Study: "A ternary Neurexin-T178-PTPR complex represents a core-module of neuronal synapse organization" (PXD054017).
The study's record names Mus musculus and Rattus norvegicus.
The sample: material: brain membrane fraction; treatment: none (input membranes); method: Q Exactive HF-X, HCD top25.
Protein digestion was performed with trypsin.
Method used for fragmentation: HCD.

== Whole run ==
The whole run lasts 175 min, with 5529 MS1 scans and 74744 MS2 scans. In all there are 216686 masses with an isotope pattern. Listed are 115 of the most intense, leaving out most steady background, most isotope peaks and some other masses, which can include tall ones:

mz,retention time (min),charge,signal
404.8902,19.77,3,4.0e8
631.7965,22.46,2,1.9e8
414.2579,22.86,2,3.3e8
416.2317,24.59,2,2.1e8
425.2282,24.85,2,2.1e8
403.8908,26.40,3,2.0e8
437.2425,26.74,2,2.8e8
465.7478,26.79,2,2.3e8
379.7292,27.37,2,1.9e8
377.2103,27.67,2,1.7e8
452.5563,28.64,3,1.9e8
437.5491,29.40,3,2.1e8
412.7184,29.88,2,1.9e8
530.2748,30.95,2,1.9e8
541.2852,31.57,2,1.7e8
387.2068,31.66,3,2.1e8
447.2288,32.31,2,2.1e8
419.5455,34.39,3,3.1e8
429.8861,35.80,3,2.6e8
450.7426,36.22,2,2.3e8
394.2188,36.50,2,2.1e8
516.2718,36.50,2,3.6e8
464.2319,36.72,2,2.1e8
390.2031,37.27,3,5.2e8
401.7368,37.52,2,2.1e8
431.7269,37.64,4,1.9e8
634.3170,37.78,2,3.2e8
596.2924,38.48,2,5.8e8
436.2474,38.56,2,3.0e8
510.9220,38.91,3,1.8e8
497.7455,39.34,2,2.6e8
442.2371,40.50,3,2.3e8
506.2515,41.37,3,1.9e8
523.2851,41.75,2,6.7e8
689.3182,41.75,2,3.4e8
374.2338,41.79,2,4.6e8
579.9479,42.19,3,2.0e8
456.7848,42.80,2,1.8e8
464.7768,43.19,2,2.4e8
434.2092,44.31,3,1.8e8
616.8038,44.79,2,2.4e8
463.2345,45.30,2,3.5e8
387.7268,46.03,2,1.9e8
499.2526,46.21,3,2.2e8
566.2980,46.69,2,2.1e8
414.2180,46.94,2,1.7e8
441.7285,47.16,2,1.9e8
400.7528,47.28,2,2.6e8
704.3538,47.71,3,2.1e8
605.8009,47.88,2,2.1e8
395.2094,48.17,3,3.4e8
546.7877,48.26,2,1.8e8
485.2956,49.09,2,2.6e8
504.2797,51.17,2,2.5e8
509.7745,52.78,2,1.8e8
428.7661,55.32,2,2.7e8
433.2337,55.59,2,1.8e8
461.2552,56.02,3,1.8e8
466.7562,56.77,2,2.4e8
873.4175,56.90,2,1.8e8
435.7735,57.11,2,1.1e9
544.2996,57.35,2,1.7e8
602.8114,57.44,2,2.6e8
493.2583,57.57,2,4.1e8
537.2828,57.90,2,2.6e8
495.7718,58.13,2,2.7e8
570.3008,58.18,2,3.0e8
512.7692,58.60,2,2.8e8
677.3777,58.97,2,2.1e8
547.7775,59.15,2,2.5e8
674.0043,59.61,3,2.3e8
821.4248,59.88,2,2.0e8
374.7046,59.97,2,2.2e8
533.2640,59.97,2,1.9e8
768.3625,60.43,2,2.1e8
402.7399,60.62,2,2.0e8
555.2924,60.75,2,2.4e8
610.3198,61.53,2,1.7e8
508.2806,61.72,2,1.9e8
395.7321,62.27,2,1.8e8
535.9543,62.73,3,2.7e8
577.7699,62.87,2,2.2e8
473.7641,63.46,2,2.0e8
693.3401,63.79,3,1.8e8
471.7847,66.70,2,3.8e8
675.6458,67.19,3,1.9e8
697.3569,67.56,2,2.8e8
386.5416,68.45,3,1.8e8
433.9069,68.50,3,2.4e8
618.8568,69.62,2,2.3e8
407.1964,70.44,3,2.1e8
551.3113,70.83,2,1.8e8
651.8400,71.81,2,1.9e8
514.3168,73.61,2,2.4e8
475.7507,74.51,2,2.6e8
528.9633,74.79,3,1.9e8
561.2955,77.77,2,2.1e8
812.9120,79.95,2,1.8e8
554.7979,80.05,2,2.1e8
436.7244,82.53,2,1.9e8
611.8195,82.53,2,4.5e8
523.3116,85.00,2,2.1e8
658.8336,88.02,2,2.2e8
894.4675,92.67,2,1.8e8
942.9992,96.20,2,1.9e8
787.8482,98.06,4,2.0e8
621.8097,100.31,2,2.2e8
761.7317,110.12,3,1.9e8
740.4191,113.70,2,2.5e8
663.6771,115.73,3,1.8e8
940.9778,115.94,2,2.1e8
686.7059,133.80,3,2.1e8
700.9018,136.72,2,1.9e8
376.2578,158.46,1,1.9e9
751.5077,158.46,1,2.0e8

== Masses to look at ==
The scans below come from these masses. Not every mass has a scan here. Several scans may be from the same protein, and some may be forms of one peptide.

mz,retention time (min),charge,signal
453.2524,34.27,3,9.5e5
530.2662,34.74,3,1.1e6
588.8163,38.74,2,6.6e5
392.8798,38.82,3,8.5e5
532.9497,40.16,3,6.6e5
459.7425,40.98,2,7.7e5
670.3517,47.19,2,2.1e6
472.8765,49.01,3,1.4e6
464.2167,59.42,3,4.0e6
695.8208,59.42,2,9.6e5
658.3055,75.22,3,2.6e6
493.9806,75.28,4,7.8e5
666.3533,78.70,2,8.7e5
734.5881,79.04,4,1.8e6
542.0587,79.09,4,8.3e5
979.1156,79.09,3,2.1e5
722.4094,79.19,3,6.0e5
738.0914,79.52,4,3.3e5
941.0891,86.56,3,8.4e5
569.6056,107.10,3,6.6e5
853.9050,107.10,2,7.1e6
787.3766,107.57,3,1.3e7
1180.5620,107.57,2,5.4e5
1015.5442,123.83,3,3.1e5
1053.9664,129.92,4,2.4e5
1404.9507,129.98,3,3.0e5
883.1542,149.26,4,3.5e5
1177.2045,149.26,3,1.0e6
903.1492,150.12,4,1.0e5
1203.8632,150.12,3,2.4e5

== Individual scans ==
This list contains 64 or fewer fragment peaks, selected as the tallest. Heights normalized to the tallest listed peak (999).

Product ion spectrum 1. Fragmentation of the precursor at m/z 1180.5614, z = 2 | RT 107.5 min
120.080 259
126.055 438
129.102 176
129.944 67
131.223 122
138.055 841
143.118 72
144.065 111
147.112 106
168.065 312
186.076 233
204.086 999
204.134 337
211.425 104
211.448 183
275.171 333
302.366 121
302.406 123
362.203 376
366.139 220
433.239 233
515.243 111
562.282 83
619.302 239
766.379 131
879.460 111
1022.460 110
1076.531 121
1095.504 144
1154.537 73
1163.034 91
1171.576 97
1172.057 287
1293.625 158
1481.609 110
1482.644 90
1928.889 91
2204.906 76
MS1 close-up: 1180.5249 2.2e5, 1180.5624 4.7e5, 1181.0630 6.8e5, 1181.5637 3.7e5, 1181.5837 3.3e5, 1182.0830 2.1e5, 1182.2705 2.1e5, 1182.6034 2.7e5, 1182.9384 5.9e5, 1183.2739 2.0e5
Suggested sequence: GLFGGSGQTFDREELFGEASAGK [very strong]
Source protein: Syntaxin-binding protein 5-like (Stxbp5l, Q5DQR4)
Fragment annotation: 147.11 y1+, 204.13 y2+, 275.17 y3+, 362.20 y4+, 433.24 y5+, 562.28 y6+, 619.30 y7+, 766.38 y8+, 879.46 y9+, 1293.63 y12+, 1928.89 y18+, 1095.50 y21++, 129.10 y1-H2O+, 143.12 a2+, 1172.06 parent-NH3++, 120.08 imm. F

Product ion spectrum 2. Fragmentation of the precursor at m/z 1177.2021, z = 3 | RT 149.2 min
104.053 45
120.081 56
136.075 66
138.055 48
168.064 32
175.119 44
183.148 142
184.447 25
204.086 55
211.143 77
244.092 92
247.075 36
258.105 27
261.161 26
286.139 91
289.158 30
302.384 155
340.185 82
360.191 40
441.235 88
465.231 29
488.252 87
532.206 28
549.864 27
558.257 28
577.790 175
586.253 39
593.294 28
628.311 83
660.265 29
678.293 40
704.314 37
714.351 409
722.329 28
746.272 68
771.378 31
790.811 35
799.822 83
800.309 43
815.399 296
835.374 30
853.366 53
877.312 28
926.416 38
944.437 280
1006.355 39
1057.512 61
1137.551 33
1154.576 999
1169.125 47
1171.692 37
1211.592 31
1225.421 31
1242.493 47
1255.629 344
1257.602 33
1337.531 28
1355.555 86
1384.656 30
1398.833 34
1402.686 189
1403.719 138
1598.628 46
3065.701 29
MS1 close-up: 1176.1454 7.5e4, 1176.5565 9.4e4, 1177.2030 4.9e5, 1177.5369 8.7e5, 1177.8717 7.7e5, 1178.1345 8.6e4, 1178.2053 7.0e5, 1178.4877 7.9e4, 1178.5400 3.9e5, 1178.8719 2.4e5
Suggested sequence: LTYSQEMC(cam)DNIQDMLGDLFTPIETPEAQNR [very strong]
Source protein: Syntaxin-binding protein 5-like (Stxbp5l, Q5DQR4)
Fragment annotation: 175.12 y1+, 289.16 y2+, 488.25 y4+, 714.35 y6+, 815.40 y7+, 944.44 y8+, 1057.51 y9+, 1154.58 y10+, 577.79 y10++, 1255.63 y11+, 628.31 y11++, 1402.69 y12+, 465.23 b4+, 593.29 b5+, 722.33 b6+, 853.37 b7+, 1242.49 b10+, 1355.56 b11+, 1598.63 b13+, 926.42 y8-H2O+, 1137.55 y10-NH3+, 1384.66 y12-H2O+, 360.19 b3-H2O+, 704.31 b6-H2O+, 835.37 b7-H2O+, 1225.42 b10-NH3+, 1337.53 b11-H2O+, 183.15 int PI-CO, 211.14 int PI, 244.09 int QD, 247.08 int DM, 258.11 int QE, 261.16 int LF, 286.14 int LGD, 340.19 int PIE, 441.24 int TPIE, 104.05 imm. M, 120.08 imm. F, 136.08 imm. Y

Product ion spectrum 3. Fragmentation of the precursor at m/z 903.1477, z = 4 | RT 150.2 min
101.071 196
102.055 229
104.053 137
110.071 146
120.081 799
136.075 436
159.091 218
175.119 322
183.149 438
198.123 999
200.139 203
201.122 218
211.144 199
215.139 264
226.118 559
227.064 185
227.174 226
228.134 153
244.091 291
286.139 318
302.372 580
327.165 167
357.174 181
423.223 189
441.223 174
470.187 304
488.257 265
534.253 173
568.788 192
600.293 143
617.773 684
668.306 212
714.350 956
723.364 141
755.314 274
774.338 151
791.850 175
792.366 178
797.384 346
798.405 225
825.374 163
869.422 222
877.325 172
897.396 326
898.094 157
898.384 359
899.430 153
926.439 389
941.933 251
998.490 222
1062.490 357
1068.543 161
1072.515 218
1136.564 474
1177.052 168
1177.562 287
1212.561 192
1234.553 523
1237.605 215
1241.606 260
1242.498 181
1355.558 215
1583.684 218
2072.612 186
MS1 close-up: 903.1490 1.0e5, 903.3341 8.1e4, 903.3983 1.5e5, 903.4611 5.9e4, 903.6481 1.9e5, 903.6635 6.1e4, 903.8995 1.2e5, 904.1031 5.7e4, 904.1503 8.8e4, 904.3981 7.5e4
Relative to scan 2, the neutral mass is about 79.98 Da heavier. The peaks in common include scan 2's b10+, b11+, y1+, y4+ and y6+. Moved by the same mass, divided by the ion's charge: that scan's y10+ to 1234.55, y10++ to 617.77, y11++ to 668.31.
Suggested sequence: LTYSQEMC(cam)DNIQDMLGDLFTPIET(ph)PEAQNR [strong]
Source protein: Syntaxin-binding protein 5-like (Stxbp5l, Q5DQR4)
Fragment annotation: 175.12 y1+, 488.26 y4+, 714.35 y6+, 1234.55 y10+, 617.77 y10++, 668.31 y11++, 1241.61 y21++, 215.14 b2+, 1242.50 b10+, 1355.56 b11+, 797.38 y7-H3PO4+, 926.44 y8-H3PO4+, 1136.56 y10-H3PO4+, 568.79 y10-H3PO4++, 1237.61 y11-H3PO4+, 183.15 int PI-CO, 200.14 int NI-CO, 211.14 int PI, 228.13 int NI, 244.09 int QD, 286.14 int LGD, 357.17 int IQD, 101.07 imm. Q, 102.06 imm. E, 104.05 imm. M, 120.08 imm. F, 136.08 imm. Y

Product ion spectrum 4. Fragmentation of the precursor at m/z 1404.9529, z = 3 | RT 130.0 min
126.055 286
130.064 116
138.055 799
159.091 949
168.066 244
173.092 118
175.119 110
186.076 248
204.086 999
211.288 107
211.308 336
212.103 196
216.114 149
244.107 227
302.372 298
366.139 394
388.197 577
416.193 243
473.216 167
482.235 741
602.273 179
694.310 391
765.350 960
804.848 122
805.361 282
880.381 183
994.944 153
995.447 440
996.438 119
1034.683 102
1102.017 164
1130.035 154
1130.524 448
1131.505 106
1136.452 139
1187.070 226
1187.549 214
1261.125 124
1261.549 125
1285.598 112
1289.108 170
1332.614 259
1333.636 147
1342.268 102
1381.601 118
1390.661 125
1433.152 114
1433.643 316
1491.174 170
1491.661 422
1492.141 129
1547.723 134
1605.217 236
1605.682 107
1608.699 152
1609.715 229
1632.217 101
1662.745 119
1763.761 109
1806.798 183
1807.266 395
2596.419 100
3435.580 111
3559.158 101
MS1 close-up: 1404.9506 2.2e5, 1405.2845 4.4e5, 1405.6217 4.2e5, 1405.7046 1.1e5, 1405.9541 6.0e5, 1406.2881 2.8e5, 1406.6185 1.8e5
Suggested sequence: ATGWWSSDDNLDSDSGFLGGRPPGEPGGPFC(cam)LDAPDGSYR [strong]
Source protein: Disks large-associated protein 3 (Dlgap3, Q6PFD5)
Fragment annotation: 175.12 y1+, 482.24 y4+, 694.31 y6+, 765.35 y7+, 880.38 y8+, 1608.70 y15+, 804.85 y15++, 994.94 y19++, 1433.15 y28++, 173.09 b2+, 416.19 b4+, 602.27 b5+, 1136.45 y10-NH3+, 212.10 b3-H2O+, 388.20 a4+, 159.09 imm. W, 1433.64 y28++ iso1, 1609.72 y15+ iso1

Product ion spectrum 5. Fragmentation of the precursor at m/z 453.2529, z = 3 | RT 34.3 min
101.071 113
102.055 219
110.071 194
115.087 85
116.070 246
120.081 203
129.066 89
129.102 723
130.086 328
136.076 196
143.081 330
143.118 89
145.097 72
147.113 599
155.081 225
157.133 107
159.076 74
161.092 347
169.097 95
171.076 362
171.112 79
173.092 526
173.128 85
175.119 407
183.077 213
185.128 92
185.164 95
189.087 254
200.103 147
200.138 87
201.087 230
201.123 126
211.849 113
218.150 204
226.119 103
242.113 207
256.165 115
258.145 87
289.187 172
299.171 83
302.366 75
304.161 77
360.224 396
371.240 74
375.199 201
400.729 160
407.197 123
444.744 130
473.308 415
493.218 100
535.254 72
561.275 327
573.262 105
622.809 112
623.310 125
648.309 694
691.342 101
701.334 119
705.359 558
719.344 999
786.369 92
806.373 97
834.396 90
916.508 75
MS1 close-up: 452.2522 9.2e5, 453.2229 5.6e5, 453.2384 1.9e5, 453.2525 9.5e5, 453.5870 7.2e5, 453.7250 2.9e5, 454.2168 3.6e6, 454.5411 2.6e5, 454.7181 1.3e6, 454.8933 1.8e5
Suggested sequence: AQNKETNVLAAAK [very strong]
Source protein: STE20-like serine/threonine-protein kinase (Slk, O54988)
Fragment annotation: 147.11 y1+, 218.15 y2+, 289.19 y3+, 145.10 y3++, 360.22 y4+, 473.31 y5+, 916.51 y9+, 200.10 b2+, 786.37 b7+, 129.10 y1-H2O+, 130.09 y1-NH3+, 200.14 y2-H2O+, 201.12 y2-NH3+, 183.08 b2-NH3+, 256.17 int LAA, 101.07 imm. Q, 102.06 imm. E

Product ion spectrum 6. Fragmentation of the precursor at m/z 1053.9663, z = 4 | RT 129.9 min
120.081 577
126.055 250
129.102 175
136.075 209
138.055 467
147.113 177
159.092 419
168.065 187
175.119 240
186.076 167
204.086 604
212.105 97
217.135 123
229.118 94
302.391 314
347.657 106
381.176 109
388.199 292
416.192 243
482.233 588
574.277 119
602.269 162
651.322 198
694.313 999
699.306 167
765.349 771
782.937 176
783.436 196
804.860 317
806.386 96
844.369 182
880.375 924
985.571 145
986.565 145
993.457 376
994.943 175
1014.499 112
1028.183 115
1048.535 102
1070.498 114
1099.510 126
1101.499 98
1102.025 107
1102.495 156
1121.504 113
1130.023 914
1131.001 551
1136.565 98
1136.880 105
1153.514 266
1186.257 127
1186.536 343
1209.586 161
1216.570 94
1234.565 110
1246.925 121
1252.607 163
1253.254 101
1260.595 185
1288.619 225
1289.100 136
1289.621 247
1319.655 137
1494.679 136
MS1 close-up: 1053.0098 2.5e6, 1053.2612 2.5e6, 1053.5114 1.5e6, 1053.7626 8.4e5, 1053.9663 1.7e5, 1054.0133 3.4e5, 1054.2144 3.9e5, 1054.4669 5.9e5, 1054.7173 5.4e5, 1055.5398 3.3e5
Same neutral mass as scan 4, at another charge and at about the same time. Shared peaks include that scan's b5+, y1+, y4+, y6+, y7+, y8+, y15++ and y19++.
Suggested sequence: ATGWWSSDDNLDSDSGFLGGRPPGEPGGPFC(cam)LDAPDGSYR [strong]
Source protein: Disks large-associated protein 3 (Dlgap3, Q6PFD5)
Fragment annotation: 175.12 y1+, 482.23 y4+, 694.31 y6+, 347.66 y6++, 765.35 y7+, 880.38 y8+, 993.46 y9+, 699.31 y12++, 804.86 y15++, 994.94 y19++, 1101.50 y21++, 1130.02 y22++, 1186.54 y23++, 416.19 b4+, 602.27 b5+, 1121.50 y22-NH3++, 212.11 b3-H2O+, 388.20 a4+, 574.28 a5+, 229.12 int LD, 381.18 int PPGE, 120.08 imm. F, 136.08 imm. Y, 159.09 imm. W

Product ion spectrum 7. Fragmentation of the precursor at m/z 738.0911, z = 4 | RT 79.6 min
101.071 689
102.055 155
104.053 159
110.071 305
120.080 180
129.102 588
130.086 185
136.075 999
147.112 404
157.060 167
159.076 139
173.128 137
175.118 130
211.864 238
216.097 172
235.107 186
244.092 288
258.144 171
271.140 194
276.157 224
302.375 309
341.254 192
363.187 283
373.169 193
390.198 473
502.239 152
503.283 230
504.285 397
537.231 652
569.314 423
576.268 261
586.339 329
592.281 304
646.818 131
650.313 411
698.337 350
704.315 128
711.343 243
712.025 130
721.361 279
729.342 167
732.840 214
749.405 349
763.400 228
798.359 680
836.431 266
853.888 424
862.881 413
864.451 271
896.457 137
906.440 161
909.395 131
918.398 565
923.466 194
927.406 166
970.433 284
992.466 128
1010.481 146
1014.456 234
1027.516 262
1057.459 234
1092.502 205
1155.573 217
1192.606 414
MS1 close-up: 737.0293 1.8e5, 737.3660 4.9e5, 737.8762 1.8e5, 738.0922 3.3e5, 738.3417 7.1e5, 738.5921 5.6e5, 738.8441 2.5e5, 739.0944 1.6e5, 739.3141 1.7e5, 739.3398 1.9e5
Suggested sequence: KLVMNYSSSSQEMGDHQYTIIC(pam)SEK [strong]
Source protein: Syntaxin-binding protein 5-like (Stxbp5l, Q5DQR4)
Fragment annotation: 147.11 y1+, 276.16 y2+, 363.19 y3+, 537.23 y4+, 650.31 y5+, 763.40 y6+, 864.45 y7+, 1027.52 y8+, 1155.57 y9+, 646.82 y10++, 732.84 y12++, 798.36 y13++, 862.88 y14++, 970.43 y16++, 1057.46 y18++, 341.25 b3+, 586.34 b5+, 749.41 b6+, 836.43 b7+, 923.47 b8+, 1010.48 b9+, 129.10 y1-H2O+, 130.09 y1-NH3+, 258.14 y2-H2O+, 853.89 y14-H2O++, 918.40 y15-NH3++, 569.31 b5-NH3+, 906.44 b8-NH3+, 992.47 b9-H2O+, 216.10 int SQ, 101.07 imm. Q, 102.06 imm. E, 104.05 imm. M, 110.07 imm. H, 136.08 imm. Y

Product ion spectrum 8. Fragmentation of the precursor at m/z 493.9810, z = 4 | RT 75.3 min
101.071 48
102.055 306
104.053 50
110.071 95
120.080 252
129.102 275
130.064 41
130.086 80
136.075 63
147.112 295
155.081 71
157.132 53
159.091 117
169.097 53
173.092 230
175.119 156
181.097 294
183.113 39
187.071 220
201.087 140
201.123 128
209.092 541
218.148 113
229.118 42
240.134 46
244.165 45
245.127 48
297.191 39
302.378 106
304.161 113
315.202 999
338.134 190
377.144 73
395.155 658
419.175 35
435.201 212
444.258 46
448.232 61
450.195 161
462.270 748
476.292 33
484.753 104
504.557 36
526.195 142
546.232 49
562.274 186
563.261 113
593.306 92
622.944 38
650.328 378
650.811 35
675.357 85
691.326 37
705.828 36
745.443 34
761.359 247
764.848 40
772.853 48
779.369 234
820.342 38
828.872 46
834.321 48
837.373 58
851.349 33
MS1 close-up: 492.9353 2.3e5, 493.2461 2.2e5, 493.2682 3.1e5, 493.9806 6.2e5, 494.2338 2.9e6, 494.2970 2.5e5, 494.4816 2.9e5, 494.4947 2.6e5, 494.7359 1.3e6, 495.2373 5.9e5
Suggested sequence: AEVEKLEHWC(cam)QQMER [very strong]
Source protein: Disks large-associated protein 3 (Dlgap3, Q6PFD5)
Fragment annotation: 175.12 y1+, 304.16 y2+, 435.20 y3+, 563.26 y4+, 851.35 y6+, 772.85 y11++, 837.37 y12++, 201.09 b2+, 705.83 b11++, 546.23 y4-NH3+, 834.32 y6-NH3+, 828.87 y12-NH3++, 173.09 a2+, 101.07 imm. Q, 102.06 imm. E, 104.05 imm. M, 110.07 imm. H, 159.09 imm. W

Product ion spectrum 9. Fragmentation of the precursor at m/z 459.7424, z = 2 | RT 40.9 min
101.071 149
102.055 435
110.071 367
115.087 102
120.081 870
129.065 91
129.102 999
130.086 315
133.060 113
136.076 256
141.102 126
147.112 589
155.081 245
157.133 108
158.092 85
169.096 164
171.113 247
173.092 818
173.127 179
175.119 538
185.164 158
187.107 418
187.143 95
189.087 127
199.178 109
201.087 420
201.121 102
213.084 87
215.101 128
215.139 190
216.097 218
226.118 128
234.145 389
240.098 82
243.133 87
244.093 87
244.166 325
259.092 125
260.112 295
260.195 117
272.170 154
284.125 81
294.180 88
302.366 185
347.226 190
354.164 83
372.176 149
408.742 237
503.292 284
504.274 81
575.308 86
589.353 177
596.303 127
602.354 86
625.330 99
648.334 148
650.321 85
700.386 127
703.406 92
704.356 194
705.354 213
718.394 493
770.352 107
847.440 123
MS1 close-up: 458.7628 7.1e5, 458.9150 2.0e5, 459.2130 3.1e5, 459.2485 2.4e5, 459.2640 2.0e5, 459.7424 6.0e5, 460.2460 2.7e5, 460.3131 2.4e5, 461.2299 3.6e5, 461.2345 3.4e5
Suggested sequence: AEEELLSK [strong]
Source protein: MAP7 domain-containing protein 2 (Map7d2, A2AG50)
Fragment annotation: 147.11 y1+, 234.15 y2+, 347.23 y3+, 589.35 y5+, 718.39 y6+, 847.44 y7+, 201.09 b2+, 129.10 y1-H2O+, 130.09 y1-NH3+, 700.39 y6-H2O+, 173.09 a2+, 354.16 int EEL-H2O, 372.18 int EEL, 102.06 imm. E

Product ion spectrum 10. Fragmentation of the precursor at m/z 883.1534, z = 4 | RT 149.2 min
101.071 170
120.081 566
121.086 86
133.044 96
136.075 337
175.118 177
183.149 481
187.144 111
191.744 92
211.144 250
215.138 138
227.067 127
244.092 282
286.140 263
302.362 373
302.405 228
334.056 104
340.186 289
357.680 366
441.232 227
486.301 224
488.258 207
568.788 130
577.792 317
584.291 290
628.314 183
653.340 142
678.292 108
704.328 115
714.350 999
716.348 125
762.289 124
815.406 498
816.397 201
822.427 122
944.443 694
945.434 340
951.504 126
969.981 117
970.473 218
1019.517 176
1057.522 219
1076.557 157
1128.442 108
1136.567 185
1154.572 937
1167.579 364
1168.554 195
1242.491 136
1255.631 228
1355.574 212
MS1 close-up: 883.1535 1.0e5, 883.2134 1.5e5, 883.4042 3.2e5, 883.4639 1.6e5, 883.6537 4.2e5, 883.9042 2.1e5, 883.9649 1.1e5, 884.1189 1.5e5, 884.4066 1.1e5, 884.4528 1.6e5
Same neutral mass as scan 2, in a different charge state and at about the same time. Recurring here: scan 2's y6+, y7+, y8+, y9+, y10+, y10++, y11+ and y11++.
Suggested sequence: LTYSQEMC(cam)DNIQDMLGDLFTPIETPEAQNR [strong]
Source protein: Syntaxin-binding protein 5-like (Stxbp5l, Q5DQR4)
Fragment annotation: 175.12 y1+, 488.26 y4+, 714.35 y6+, 357.68 y6++, 815.41 y7+, 944.44 y8+, 1057.52 y9+, 1154.57 y10+, 577.79 y10++, 1255.63 y11+, 628.31 y11++, 215.14 b2+, 1128.44 b9+, 1242.49 b10+, 1355.57 b11+, 1136.57 y10-H2O+, 568.79 y10-H2O++, 704.33 b6-H2O+, 187.14 a2+, 183.15 int PI-CO, 211.14 int PI, 244.09 int QD, 286.14 int LGD, 340.19 int PIE, 441.23 int TPIE, 101.07 imm. Q, 120.08 imm. F, 133.04 imm. C(cam), 136.08 imm. Y, 121.09 imm. F iso1, 816.40 y7+ iso1, 945.43 y8+ iso1

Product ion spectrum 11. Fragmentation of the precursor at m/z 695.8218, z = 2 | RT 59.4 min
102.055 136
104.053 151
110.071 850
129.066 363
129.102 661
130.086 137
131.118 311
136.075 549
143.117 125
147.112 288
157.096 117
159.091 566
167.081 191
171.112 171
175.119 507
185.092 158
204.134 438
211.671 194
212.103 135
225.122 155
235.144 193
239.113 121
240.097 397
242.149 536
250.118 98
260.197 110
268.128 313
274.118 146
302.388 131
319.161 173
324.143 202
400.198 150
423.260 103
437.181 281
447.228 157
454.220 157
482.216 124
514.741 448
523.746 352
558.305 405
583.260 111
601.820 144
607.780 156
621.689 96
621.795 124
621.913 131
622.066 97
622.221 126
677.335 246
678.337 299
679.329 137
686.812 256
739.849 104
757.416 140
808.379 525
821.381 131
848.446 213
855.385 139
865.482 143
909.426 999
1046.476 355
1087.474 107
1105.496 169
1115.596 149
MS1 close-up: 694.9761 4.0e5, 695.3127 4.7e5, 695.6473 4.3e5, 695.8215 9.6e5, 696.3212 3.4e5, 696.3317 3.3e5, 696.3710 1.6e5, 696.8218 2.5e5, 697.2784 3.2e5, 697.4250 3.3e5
Suggested sequence: SAWHTMMVSQGR [very strong]
Source protein: Disks large-associated protein 3 (Dlgap3, Q6PFD5)
Fragment annotation: 175.12 y1+, 447.23 y4+, 677.34 y6+, 808.38 y7+, 909.43 y8+, 1046.48 y9+, 523.75 y9++, 482.22 b4+, 583.26 b5+, 514.74 y9-H2O++, 607.78 y10-H2O++, 454.22 a4+, 686.81 parent-H2O++, 104.05 imm. M, 110.07 imm. H, 159.09 imm. W

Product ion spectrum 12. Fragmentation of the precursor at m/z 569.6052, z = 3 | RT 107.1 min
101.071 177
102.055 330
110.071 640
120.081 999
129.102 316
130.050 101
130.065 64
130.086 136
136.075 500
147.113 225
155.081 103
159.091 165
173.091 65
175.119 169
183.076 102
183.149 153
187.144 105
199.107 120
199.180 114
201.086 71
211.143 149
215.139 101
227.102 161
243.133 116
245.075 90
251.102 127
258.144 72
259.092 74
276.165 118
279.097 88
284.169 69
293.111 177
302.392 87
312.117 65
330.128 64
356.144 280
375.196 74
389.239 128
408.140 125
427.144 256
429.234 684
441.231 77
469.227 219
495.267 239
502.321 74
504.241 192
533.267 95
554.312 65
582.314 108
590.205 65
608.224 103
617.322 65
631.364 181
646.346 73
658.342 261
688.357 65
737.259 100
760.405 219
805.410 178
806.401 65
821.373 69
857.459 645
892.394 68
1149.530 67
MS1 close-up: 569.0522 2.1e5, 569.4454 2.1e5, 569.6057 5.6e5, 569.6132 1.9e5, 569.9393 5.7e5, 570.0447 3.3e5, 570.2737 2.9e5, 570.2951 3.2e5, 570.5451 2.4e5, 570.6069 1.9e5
Suggested sequence: EAEDYELPEEILEK [very strong]
Source protein: Disks large-associated protein 3 (Dlgap3, Q6PFD5)
Fragment annotation: 147.11 y1+, 389.24 y3+, 502.32 y4+, 631.36 y5+, 760.41 y6+, 857.46 y7+, 429.23 y7++, 201.09 b2+, 330.13 b3+, 608.22 b5+, 737.26 b6+, 129.10 y1-H2O+, 130.09 y1-NH3+, 258.14 y2-H2O+, 183.08 b2-H2O+, 312.12 b3-H2O+, 427.14 b4-H2O+, 590.21 b5-H2O+, 102.06 a1+, 173.09 a2+, 356.14 int PEE, 408.14 int EDY, 469.23 int ELPE, 582.31 int PEEIL, 136.08 imm. Y

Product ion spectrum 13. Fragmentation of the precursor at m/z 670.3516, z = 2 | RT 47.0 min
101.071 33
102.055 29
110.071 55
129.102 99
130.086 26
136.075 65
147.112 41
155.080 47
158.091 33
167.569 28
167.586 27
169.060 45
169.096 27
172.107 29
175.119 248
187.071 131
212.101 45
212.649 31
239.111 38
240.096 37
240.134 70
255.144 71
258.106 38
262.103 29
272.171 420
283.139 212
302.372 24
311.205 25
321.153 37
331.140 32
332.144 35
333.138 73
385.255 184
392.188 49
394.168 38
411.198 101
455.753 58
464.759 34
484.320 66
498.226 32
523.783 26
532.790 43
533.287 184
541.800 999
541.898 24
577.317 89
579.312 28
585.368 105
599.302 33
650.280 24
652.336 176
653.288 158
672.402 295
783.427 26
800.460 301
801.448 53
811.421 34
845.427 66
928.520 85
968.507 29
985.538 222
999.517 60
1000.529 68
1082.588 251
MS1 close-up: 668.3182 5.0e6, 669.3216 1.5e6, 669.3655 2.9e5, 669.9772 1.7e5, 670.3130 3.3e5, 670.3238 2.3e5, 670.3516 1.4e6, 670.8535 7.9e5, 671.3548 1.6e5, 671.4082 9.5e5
Suggested sequence: EGAPGQQSTVLPR [very strong]
Source protein: MAP7 domain-containing protein 2 (Map7d2, A2AG50)
Fragment annotation: 175.12 y1+, 272.17 y2+, 385.26 y3+, 484.32 y4+, 585.37 y5+, 672.40 y6+, 800.46 y7+, 928.52 y8+, 464.76 y8++, 985.54 y9+, 1082.59 y10+, 541.80 y10++, 577.32 y11++, 187.07 b2+, 258.11 b3+, 158.09 y1-NH3+, 255.14 y2-NH3+, 783.43 y7-NH3+, 455.75 y8-H2O++, 968.51 y9-NH3+, 532.79 y10-H2O++, 533.29 y10-NH3++, 169.06 b2-H2O+, 240.10 b3-H2O+, 394.17 b5-H2O+, 650.28 b7-H2O+, 102.06 a1+, 155.08 int PG, 169.10 int AP, 283.14 int PGQ, 411.20 int PGQQ, 498.23 int PGQQS, 101.07 imm. Q

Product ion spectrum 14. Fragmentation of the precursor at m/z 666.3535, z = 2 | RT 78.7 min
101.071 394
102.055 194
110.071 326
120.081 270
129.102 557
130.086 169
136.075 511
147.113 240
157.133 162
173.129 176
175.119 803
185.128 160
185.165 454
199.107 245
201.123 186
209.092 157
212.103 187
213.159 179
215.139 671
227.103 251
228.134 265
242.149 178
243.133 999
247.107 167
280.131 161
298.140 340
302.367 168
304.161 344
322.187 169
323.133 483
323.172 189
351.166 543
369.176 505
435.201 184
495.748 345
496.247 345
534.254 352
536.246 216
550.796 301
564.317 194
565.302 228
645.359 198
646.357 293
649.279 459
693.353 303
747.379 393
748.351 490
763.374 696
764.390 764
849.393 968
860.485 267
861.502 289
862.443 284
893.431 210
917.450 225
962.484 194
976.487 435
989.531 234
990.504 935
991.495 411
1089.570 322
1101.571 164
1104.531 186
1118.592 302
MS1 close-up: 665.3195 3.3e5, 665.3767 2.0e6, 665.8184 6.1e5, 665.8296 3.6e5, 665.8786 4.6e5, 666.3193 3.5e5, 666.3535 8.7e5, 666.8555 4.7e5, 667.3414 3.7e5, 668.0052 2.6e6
Suggested sequence: IEINVLNTC(cam)QK [very strong]
Source protein: MAP7 domain-containing protein 2 (Map7d2, A2AG50)
Fragment annotation: 147.11 y1+, 435.20 y3+, 536.25 y4+, 763.37 y6+, 862.44 y7+, 976.49 y8+, 1089.57 y9+, 243.13 b2+, 129.10 y1-H2O+, 130.09 y1-NH3+, 215.14 a2+, 101.07 imm. Q, 102.06 imm. E

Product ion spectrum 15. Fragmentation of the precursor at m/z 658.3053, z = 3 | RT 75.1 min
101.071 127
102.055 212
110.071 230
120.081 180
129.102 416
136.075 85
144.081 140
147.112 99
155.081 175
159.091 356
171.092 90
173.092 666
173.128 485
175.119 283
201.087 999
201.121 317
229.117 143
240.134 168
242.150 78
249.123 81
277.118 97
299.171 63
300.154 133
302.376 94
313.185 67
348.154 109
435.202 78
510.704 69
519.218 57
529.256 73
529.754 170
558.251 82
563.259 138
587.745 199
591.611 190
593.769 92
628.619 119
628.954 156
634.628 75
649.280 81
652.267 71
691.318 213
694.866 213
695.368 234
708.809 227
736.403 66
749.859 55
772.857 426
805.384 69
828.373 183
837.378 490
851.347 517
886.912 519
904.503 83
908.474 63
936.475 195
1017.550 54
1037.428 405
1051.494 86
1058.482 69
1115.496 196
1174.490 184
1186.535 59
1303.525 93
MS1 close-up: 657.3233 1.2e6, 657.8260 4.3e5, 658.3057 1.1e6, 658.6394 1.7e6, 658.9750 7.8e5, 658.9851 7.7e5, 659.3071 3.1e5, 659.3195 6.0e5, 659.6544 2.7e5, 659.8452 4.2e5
Same neutral mass as scan 8, at another charge and at about the same time. The peaks in common include scan 8's b2+, y1+, y3+, y4+, y6+, y11++ and y12++.
Suggested sequence: AEVEKLEHWC(cam)QQMER [very strong]
Source protein: Disks large-associated protein 3 (Dlgap3, Q6PFD5)
Fragment annotation: 175.12 y1+, 435.20 y3+, 563.26 y4+, 691.32 y5+, 851.35 y6+, 1037.43 y7+, 519.22 y7++, 1174.49 y8+, 587.75 y8++, 1303.53 y9+, 652.27 y9++, 708.81 y10++, 772.86 y11++, 837.38 y12++, 886.91 y13++, 591.61 y13+++, 634.63 y14+++, 201.09 b2+, 300.15 b3+, 936.48 b8+, 510.70 y7-NH3++, 828.37 y12-H2O++, 173.09 a2+, 908.47 a8+, 201.12 int EV-CO, 229.12 int EV, 101.07 imm. Q, 102.06 imm. E, 110.07 imm. H, 159.09 imm. W

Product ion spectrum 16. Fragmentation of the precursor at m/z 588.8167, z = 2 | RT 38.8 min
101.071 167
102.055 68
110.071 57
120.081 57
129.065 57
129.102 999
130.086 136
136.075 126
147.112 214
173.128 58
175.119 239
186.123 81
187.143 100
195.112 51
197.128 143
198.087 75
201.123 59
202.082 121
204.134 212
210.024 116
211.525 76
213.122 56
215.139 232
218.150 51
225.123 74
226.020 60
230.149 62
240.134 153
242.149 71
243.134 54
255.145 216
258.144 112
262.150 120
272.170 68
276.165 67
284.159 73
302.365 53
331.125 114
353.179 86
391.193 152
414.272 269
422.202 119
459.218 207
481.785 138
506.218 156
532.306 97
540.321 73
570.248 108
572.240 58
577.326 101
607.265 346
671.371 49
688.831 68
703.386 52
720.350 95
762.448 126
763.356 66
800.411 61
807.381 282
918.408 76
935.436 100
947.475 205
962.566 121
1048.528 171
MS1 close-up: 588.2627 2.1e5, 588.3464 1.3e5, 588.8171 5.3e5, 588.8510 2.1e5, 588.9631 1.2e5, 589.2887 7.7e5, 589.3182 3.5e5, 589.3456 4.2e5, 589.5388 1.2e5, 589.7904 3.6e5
Suggested sequence: KTFEQEPLGK [very strong]
Source protein: Netrin receptor UNC5C (Unc5c, O08747)
Fragment annotation: 147.11 y1+, 204.13 y2+, 414.27 y4+, 671.37 y6+, 800.41 y7+, 947.48 y8+, 1048.53 y9+, 230.15 b2+, 763.36 b6+, 129.10 y1-H2O+, 130.09 y1-NH3+, 186.12 y2-H2O+, 213.12 b2-NH3+, 422.20 b7-NH3++, 506.22 int TFEQ, 101.07 imm. Q, 102.06 imm. E, 120.08 imm. F

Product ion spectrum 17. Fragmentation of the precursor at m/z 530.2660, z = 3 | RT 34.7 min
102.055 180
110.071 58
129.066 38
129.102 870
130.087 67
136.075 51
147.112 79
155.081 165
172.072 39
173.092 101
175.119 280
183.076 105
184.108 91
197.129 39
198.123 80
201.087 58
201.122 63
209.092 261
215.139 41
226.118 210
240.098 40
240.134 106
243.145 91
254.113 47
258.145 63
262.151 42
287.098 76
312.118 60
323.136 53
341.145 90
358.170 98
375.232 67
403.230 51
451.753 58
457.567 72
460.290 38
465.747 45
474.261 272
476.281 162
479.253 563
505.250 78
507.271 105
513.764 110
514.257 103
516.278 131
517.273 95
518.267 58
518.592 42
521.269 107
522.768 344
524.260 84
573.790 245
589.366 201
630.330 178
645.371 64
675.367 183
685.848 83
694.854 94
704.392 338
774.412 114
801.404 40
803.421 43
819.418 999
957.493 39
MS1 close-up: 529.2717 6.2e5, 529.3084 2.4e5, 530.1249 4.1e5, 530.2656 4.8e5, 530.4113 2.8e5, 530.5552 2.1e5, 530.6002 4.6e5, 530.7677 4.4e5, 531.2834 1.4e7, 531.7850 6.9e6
Suggested sequence: EAELDEKEKNLDR [very strong]
Source protein: Isoform 7 of Ankyrin-2 (Ank2, Q8C8R3-7)
Fragment annotation: 175.12 y1+, 403.23 y3+, 517.27 y4+, 645.37 y5+, 774.41 y6+, 451.75 y7++, 516.28 y8++, 573.79 y9++, 630.33 y10++, 694.85 y11++, 201.09 b2+, 507.27 y8-H2O++, 685.85 y11-H2O++, 183.08 b2-H2O+, 312.12 b3-H2O+, 102.06 a1+, 173.09 a2+, 524.26 parent-H2O+++

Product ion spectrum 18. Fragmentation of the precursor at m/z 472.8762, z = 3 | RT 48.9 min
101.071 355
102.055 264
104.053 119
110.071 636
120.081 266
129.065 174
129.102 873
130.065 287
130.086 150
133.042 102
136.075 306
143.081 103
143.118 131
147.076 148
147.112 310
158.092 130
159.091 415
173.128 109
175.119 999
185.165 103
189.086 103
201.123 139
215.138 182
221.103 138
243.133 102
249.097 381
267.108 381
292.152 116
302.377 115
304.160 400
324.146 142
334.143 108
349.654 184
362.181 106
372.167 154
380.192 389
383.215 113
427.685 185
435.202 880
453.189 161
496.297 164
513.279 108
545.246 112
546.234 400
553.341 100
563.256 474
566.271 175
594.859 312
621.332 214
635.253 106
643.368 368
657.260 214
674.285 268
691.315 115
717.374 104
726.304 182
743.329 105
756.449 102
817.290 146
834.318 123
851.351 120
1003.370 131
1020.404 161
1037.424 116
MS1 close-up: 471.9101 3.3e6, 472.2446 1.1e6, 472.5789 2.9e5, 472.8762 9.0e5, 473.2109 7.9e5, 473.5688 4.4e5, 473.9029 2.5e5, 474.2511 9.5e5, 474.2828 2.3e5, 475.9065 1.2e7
Compared with scan 15, the neutral mass is about 556.29 Da lighter. Shared peaks include scan 15's y1+, y3+, y4+, y5+, y6+ and y7+. Moved by the same mass: scan 15's b8+ to 380.19 (b3+ here).
Suggested sequence: LEHWC(cam)QQMER [very strong]
Source protein: Disks large-associated protein 3 (Dlgap3, Q6PFD5)
Fragment annotation: 175.12 y1+, 304.16 y2+, 435.20 y3+, 563.26 y4+, 691.32 y5+, 851.35 y6+, 1037.42 y7+, 243.13 b2+, 380.19 b3+, 566.27 b4+, 726.30 b5+, 427.69 b6++, 158.09 y1-NH3+, 545.25 y4-H2O+, 546.23 y4-NH3+, 674.29 y5-NH3+, 834.32 y6-NH3+, 1020.40 y7-NH3+, 362.18 b3-H2O+, 215.14 a2+, 249.10 int EH-H2O, 267.11 int EH, 324.15 int HW, 453.19 int EHW, 101.07 imm. Q, 102.06 imm. E, 104.05 imm. M, 110.07 imm. H, 133.04 imm. C(cam), 159.09 imm. W

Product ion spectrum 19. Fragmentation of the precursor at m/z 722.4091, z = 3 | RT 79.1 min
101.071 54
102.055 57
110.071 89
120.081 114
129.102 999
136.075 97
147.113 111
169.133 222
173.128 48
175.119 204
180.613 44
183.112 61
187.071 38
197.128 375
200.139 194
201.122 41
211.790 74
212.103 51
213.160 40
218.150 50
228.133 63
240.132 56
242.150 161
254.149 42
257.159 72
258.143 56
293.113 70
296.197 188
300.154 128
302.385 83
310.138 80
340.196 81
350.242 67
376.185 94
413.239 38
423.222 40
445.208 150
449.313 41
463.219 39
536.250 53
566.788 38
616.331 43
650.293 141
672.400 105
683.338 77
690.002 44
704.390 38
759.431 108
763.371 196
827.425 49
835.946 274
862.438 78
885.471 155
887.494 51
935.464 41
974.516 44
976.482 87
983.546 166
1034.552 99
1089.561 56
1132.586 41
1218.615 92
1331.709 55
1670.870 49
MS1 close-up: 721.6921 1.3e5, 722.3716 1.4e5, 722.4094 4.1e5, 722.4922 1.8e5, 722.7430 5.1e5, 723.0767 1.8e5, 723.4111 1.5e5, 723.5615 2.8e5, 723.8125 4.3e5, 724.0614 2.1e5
Against scan 14, this peptide measures about 833.51 Da heavier. Shared peaks include scan 14's y1+, y4+, y6+, y7+, y8+ and y9+.
Suggested sequence: AKPVVPNKIEINVLNTC(cam)QK [very strong]
Source protein: MAP7 domain-containing protein 2 (Map7d2, A2AG50)
Fragment annotation: 147.11 y1+, 536.25 y4+, 650.29 y5+, 763.37 y6+, 862.44 y7+, 976.48 y8+, 1089.56 y9+, 1218.62 y10+, 1331.71 y11+, 1670.87 y14+, 835.95 y14++, 885.47 y15++, 983.55 y17++, 200.14 b2+, 129.10 y1-H2O+, 257.16 y2-H2O+, 258.14 y2-NH3+, 423.22 y7-NH3++, 827.43 y14-NH3++, 974.52 y17-H2O++, 183.11 b2-NH3+, 296.20 int PVV, 340.20 int PNK, 101.07 imm. Q, 102.06 imm. E

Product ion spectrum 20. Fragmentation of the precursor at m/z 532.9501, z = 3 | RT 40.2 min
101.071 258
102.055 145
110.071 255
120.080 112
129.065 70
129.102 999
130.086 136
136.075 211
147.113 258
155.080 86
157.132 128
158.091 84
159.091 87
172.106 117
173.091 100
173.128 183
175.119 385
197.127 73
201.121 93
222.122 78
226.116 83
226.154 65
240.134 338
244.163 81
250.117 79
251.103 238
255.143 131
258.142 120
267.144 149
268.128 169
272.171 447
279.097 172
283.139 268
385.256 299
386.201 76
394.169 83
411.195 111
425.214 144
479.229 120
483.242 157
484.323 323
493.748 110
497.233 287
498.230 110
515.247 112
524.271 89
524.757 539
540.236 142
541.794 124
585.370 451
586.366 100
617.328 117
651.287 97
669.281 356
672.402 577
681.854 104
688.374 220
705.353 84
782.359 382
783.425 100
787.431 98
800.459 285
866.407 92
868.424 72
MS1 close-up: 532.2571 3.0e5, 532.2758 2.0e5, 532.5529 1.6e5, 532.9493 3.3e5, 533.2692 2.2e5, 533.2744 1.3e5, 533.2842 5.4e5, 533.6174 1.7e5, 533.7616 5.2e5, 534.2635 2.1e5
Compared with scan 13, the neutral mass is about 257.14 Da heavier. Shared peaks include that scan's y1+, y2+, y3+, y4+, y5+, y6+, y7+ and y10++. Shifted by that mass: scan 13's b3+ to 515.25 (b5+ here).
Suggested sequence: EKEGAPGQQSTVLPR [very strong]
Source protein: MAP7 domain-containing protein 2 (Map7d2, A2AG50)
Fragment annotation: 175.12 y1+, 272.17 y2+, 385.26 y3+, 484.32 y4+, 585.37 y5+, 672.40 y6+, 800.46 y7+, 541.79 y10++, 258.14 b2+, 515.25 b5+, 158.09 y1-NH3+, 255.14 y2-NH3+, 783.43 y7-NH3+, 240.13 b2-H2O+, 497.23 b5-H2O+, 102.06 a1+, 226.12 int GAP, 283.14 int PGQ, 386.20 int KEGA, 411.20 int PGQQ, 498.23 int PGQQS, 101.07 imm. Q, 586.37 y5+ iso1

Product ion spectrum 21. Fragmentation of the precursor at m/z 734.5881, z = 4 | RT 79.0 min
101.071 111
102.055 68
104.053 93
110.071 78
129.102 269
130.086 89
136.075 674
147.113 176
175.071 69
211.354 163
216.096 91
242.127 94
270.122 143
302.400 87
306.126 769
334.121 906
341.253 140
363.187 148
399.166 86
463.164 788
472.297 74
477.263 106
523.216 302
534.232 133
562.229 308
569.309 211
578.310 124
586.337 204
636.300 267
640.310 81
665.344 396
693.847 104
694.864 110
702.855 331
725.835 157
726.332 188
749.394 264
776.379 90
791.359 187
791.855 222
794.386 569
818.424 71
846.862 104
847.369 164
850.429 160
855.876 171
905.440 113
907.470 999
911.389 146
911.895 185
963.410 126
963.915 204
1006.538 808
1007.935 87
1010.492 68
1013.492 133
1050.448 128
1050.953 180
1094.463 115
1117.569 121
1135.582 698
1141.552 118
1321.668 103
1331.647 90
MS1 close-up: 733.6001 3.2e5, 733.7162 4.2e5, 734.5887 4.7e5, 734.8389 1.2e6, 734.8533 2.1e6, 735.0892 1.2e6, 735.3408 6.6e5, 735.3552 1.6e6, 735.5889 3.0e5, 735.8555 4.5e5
Relative to scan 7, the neutral mass is about 14.01 Da lighter. The peaks in common include that scan's b3+, b5+, b6+, b9+, y1+ and y3+. Shifted by that mass: scan 7's y4+ to 523.22, y5+ to 636.30, y7+ to 850.43, y8+ to 1013.49, y9+ to 1141.55.
Suggested sequence: KLVMNYSSSSQEMGDHQYTIIC(cam)SEK [very strong]
Source protein: Syntaxin-binding protein 5-like (Stxbp5l, Q5DQR4)
Fragment annotation: 147.11 y1+, 363.19 y3+, 523.22 y4+, 636.30 y5+, 850.43 y7+, 1013.49 y8+, 1141.55 y9+, 725.84 y12++, 791.36 y13++, 855.88 y14++, 963.41 y16++, 1050.45 y18++, 341.25 b3+, 472.30 b4+, 586.34 b5+, 749.39 b6+, 1010.49 b9+, 129.10 y1-H2O+, 130.09 y1-NH3+, 846.86 y14-H2O++, 847.37 y14-NH3++, 911.39 y15-NH3++, 569.31 b5-NH3+, 818.42 b7-H2O+, 905.44 b8-H2O+, 101.07 imm. Q, 102.06 imm. E, 104.05 imm. M, 110.07 imm. H, 136.08 imm. Y, 726.33 y12++ iso1, 791.86 y13++ iso1, 911.90 y15-NH3++ iso1, 963.92 y16++ iso1, 1050.95 y18++ iso1
Likely also present: M(ox)WEVLESTTQTK, 2+, precursor 734.85. Ions: 334.12 b2+, 463.16 b3+, 477.26 y4+, 562.23 b4+, 578.31 y5+, 665.34 y6+, 794.39 y7+, 907.47 y8+, 1006.54 y9+, 1135.58 y10+, 1321.67 y11+

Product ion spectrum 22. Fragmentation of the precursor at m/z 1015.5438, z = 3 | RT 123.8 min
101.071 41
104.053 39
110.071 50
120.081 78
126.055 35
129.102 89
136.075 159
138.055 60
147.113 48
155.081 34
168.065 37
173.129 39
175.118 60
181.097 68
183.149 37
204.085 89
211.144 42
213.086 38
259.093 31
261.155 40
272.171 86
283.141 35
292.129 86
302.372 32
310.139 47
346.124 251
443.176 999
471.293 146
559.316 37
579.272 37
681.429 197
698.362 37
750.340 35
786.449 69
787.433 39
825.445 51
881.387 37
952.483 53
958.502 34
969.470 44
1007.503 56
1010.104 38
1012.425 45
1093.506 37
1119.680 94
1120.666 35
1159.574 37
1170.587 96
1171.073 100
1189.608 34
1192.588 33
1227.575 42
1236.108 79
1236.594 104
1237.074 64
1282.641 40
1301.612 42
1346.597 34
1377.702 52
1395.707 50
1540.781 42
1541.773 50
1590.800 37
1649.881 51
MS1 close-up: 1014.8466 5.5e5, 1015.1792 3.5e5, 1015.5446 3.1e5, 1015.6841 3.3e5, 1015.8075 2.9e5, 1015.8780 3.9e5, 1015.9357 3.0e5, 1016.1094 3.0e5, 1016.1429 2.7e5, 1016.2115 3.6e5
Suggested sequence: GPVYALHDVSDKIPMTNSPILDPLPNLK [strong]
Source protein: Netrin receptor UNC5C (Unc5c, O08747)
Fragment annotation: 147.11 y1+, 471.29 y4+, 681.43 y6+, 1119.68 y10+, 1649.88 y15+, 825.45 y15++, 155.08 b2+, 952.48 b9+, 1282.64 b12+, 1395.71 b13+, 698.36 b13++, 129.10 y1-H2O+, 1377.70 b13-H2O+, 104.05 imm. M, 110.07 imm. H, 136.08 imm. Y, 1120.67 y10+ iso1

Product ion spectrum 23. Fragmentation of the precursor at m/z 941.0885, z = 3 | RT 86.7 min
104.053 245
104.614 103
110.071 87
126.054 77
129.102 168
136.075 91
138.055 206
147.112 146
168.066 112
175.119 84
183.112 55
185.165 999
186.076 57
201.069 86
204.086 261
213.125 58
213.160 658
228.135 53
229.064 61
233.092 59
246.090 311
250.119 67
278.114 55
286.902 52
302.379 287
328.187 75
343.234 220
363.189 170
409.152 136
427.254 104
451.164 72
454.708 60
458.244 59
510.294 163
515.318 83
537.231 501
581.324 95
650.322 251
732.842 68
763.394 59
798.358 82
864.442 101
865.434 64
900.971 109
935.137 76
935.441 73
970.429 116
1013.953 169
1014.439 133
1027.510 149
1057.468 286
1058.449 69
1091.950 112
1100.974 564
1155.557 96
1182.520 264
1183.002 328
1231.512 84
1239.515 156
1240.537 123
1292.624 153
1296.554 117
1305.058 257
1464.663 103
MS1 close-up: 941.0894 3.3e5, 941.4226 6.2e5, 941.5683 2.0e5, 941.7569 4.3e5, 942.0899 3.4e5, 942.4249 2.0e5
Compared with scan 7, this peptide measures about 128.09 Da lighter. The peaks in common include that scan's y6+, y7+, y8+, y9+, y12++, y13++, y16++ and y18++. Shifted by that mass: scan 7's b3+ to 213.16 (b2+ here), b5+ to 458.24 (b4+ here).
Suggested sequence: LVMNYSSSSQEMGDHQYTIIC(pam)SEK [strong]
Source protein: Syntaxin-binding protein 5-like (Stxbp5l, Q5DQR4)
Fragment annotation: 147.11 y1+, 363.19 y3+, 537.23 y4+, 650.32 y5+, 763.39 y6+, 864.44 y7+, 1027.51 y8+, 1155.56 y9+, 1292.62 y10+, 1464.66 y12+, 732.84 y12++, 798.36 y13++, 970.43 y16++, 1013.95 y17++, 1057.47 y18++, 1100.97 y19++, 1182.52 y20++, 1239.52 y21++, 1305.06 y22++, 213.16 b2+, 458.24 b4+, 129.10 y1-H2O+, 1091.95 y19-H2O++, 1296.55 y22-NH3++, 185.17 a2+, 935.44 parent-NH3+++, 246.09 int MN, 250.12 int NY-CO, 278.11 int NY, 409.15 int MNY, 104.05 imm. M, 110.07 imm. H, 136.08 imm. Y, 865.43 y7+ iso1, 1014.44 y17++ iso1, 1183.00 y20++ iso1

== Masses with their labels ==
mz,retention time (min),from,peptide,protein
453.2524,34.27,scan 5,AQNKETNVLAAAK,Slk
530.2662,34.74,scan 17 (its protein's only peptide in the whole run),EAELDEKEKNLDR,Ank2 (rests on one peptide)
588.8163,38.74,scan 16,KTFEQEPLGK,Unc5c
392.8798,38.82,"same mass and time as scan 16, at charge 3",KTFEQEPLGK,Unc5c
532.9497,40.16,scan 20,EKEGAPGQQSTVLPR,Map7d2
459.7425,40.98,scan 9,AEEELLSK,Map7d2
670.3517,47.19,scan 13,EGAPGQQSTVLPR,Map7d2
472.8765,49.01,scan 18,LEHWC(cam)QQMER,Dlgap3
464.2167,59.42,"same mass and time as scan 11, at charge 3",SAWHTMMVSQGR,Dlgap3
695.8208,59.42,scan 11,SAWHTMMVSQGR,Dlgap3
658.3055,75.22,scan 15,AEVEKLEHWC(cam)QQMER,Dlgap3
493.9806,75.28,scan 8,AEVEKLEHWC(cam)QQMER,Dlgap3
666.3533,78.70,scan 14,IEINVLNTC(cam)QK,Map7d2
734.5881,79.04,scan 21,KLVMNYSSSSQEMGDHQYTIIC(cam)SEK,Stxbp5l
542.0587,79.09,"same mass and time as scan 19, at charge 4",AKPVVPNKIEINVLNTC(cam)QK,Map7d2
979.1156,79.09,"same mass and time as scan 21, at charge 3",KLVMNYSSSSQEMGDHQYTIIC(cam)SEK,Stxbp5l
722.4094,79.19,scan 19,AKPVVPNKIEINVLNTC(cam)QK,Map7d2
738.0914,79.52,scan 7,KLVMNYSSSSQEMGDHQYTIIC(pam)SEK,Stxbp5l
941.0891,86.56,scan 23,LVMNYSSSSQEMGDHQYTIIC(pam)SEK,Stxbp5l
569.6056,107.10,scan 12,EAEDYELPEEILEK,Dlgap3
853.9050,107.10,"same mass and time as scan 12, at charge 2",EAEDYELPEEILEK,Dlgap3
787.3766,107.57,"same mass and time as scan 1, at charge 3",GLFGGSGQTFDREELFGEASAGK,Stxbp5l
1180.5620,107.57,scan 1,GLFGGSGQTFDREELFGEASAGK,Stxbp5l
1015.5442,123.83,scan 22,GPVYALHDVSDKIPMTNSPILDPLPNLK,Unc5c
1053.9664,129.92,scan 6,ATGWWSSDDNLDSDSGFLGGRPPGEPGGPFC(cam)LDAPDGSYR,Dlgap3
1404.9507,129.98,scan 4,ATGWWSSDDNLDSDSGFLGGRPPGEPGGPFC(cam)LDAPDGSYR,Dlgap3
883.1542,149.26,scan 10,LTYSQEMC(cam)DNIQDMLGDLFTPIETPEAQNR,Stxbp5l
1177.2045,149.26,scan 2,LTYSQEMC(cam)DNIQDMLGDLFTPIETPEAQNR,Stxbp5l
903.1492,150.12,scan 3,LTYSQEMC(cam)DNIQDMLGDLFTPIET(ph)PEAQNR,Stxbp5l
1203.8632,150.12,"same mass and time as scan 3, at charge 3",LTYSQEMC(cam)DNIQDMLGDLFTPIET(ph)PEAQNR,Stxbp5l

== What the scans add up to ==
- Scans 1, 2, 3, 7, 10, 21 and 23: 4 peptides of Syntaxin-binding protein 5-like (Stxbp5l, Q5DQR4). These scans cover residues 931-955, 1050-1079 and 1084-1106 of its 1185 residues.
- Scans 4, 6, 8, 11, 12, 15 and 18: 5 peptides of Disks large-associated protein 3 (Dlgap3, Q6PFD5). These scans cover residues 256-295, 328-339 and 802-830 of its 977 residues.
- Scans 9, 13, 14, 19 and 20: 5 peptides of MAP7 domain-containing protein 2 (Map7d2, A2AG50). These scans cover residues 384-398, 525-532 and 628-646 of its 781 residues.
- Scans 16 and 22: 2 peptides of Netrin receptor UNC5C (Unc5c, O08747). These scans cover residues 167-176 and 451-478 of its 931 residues.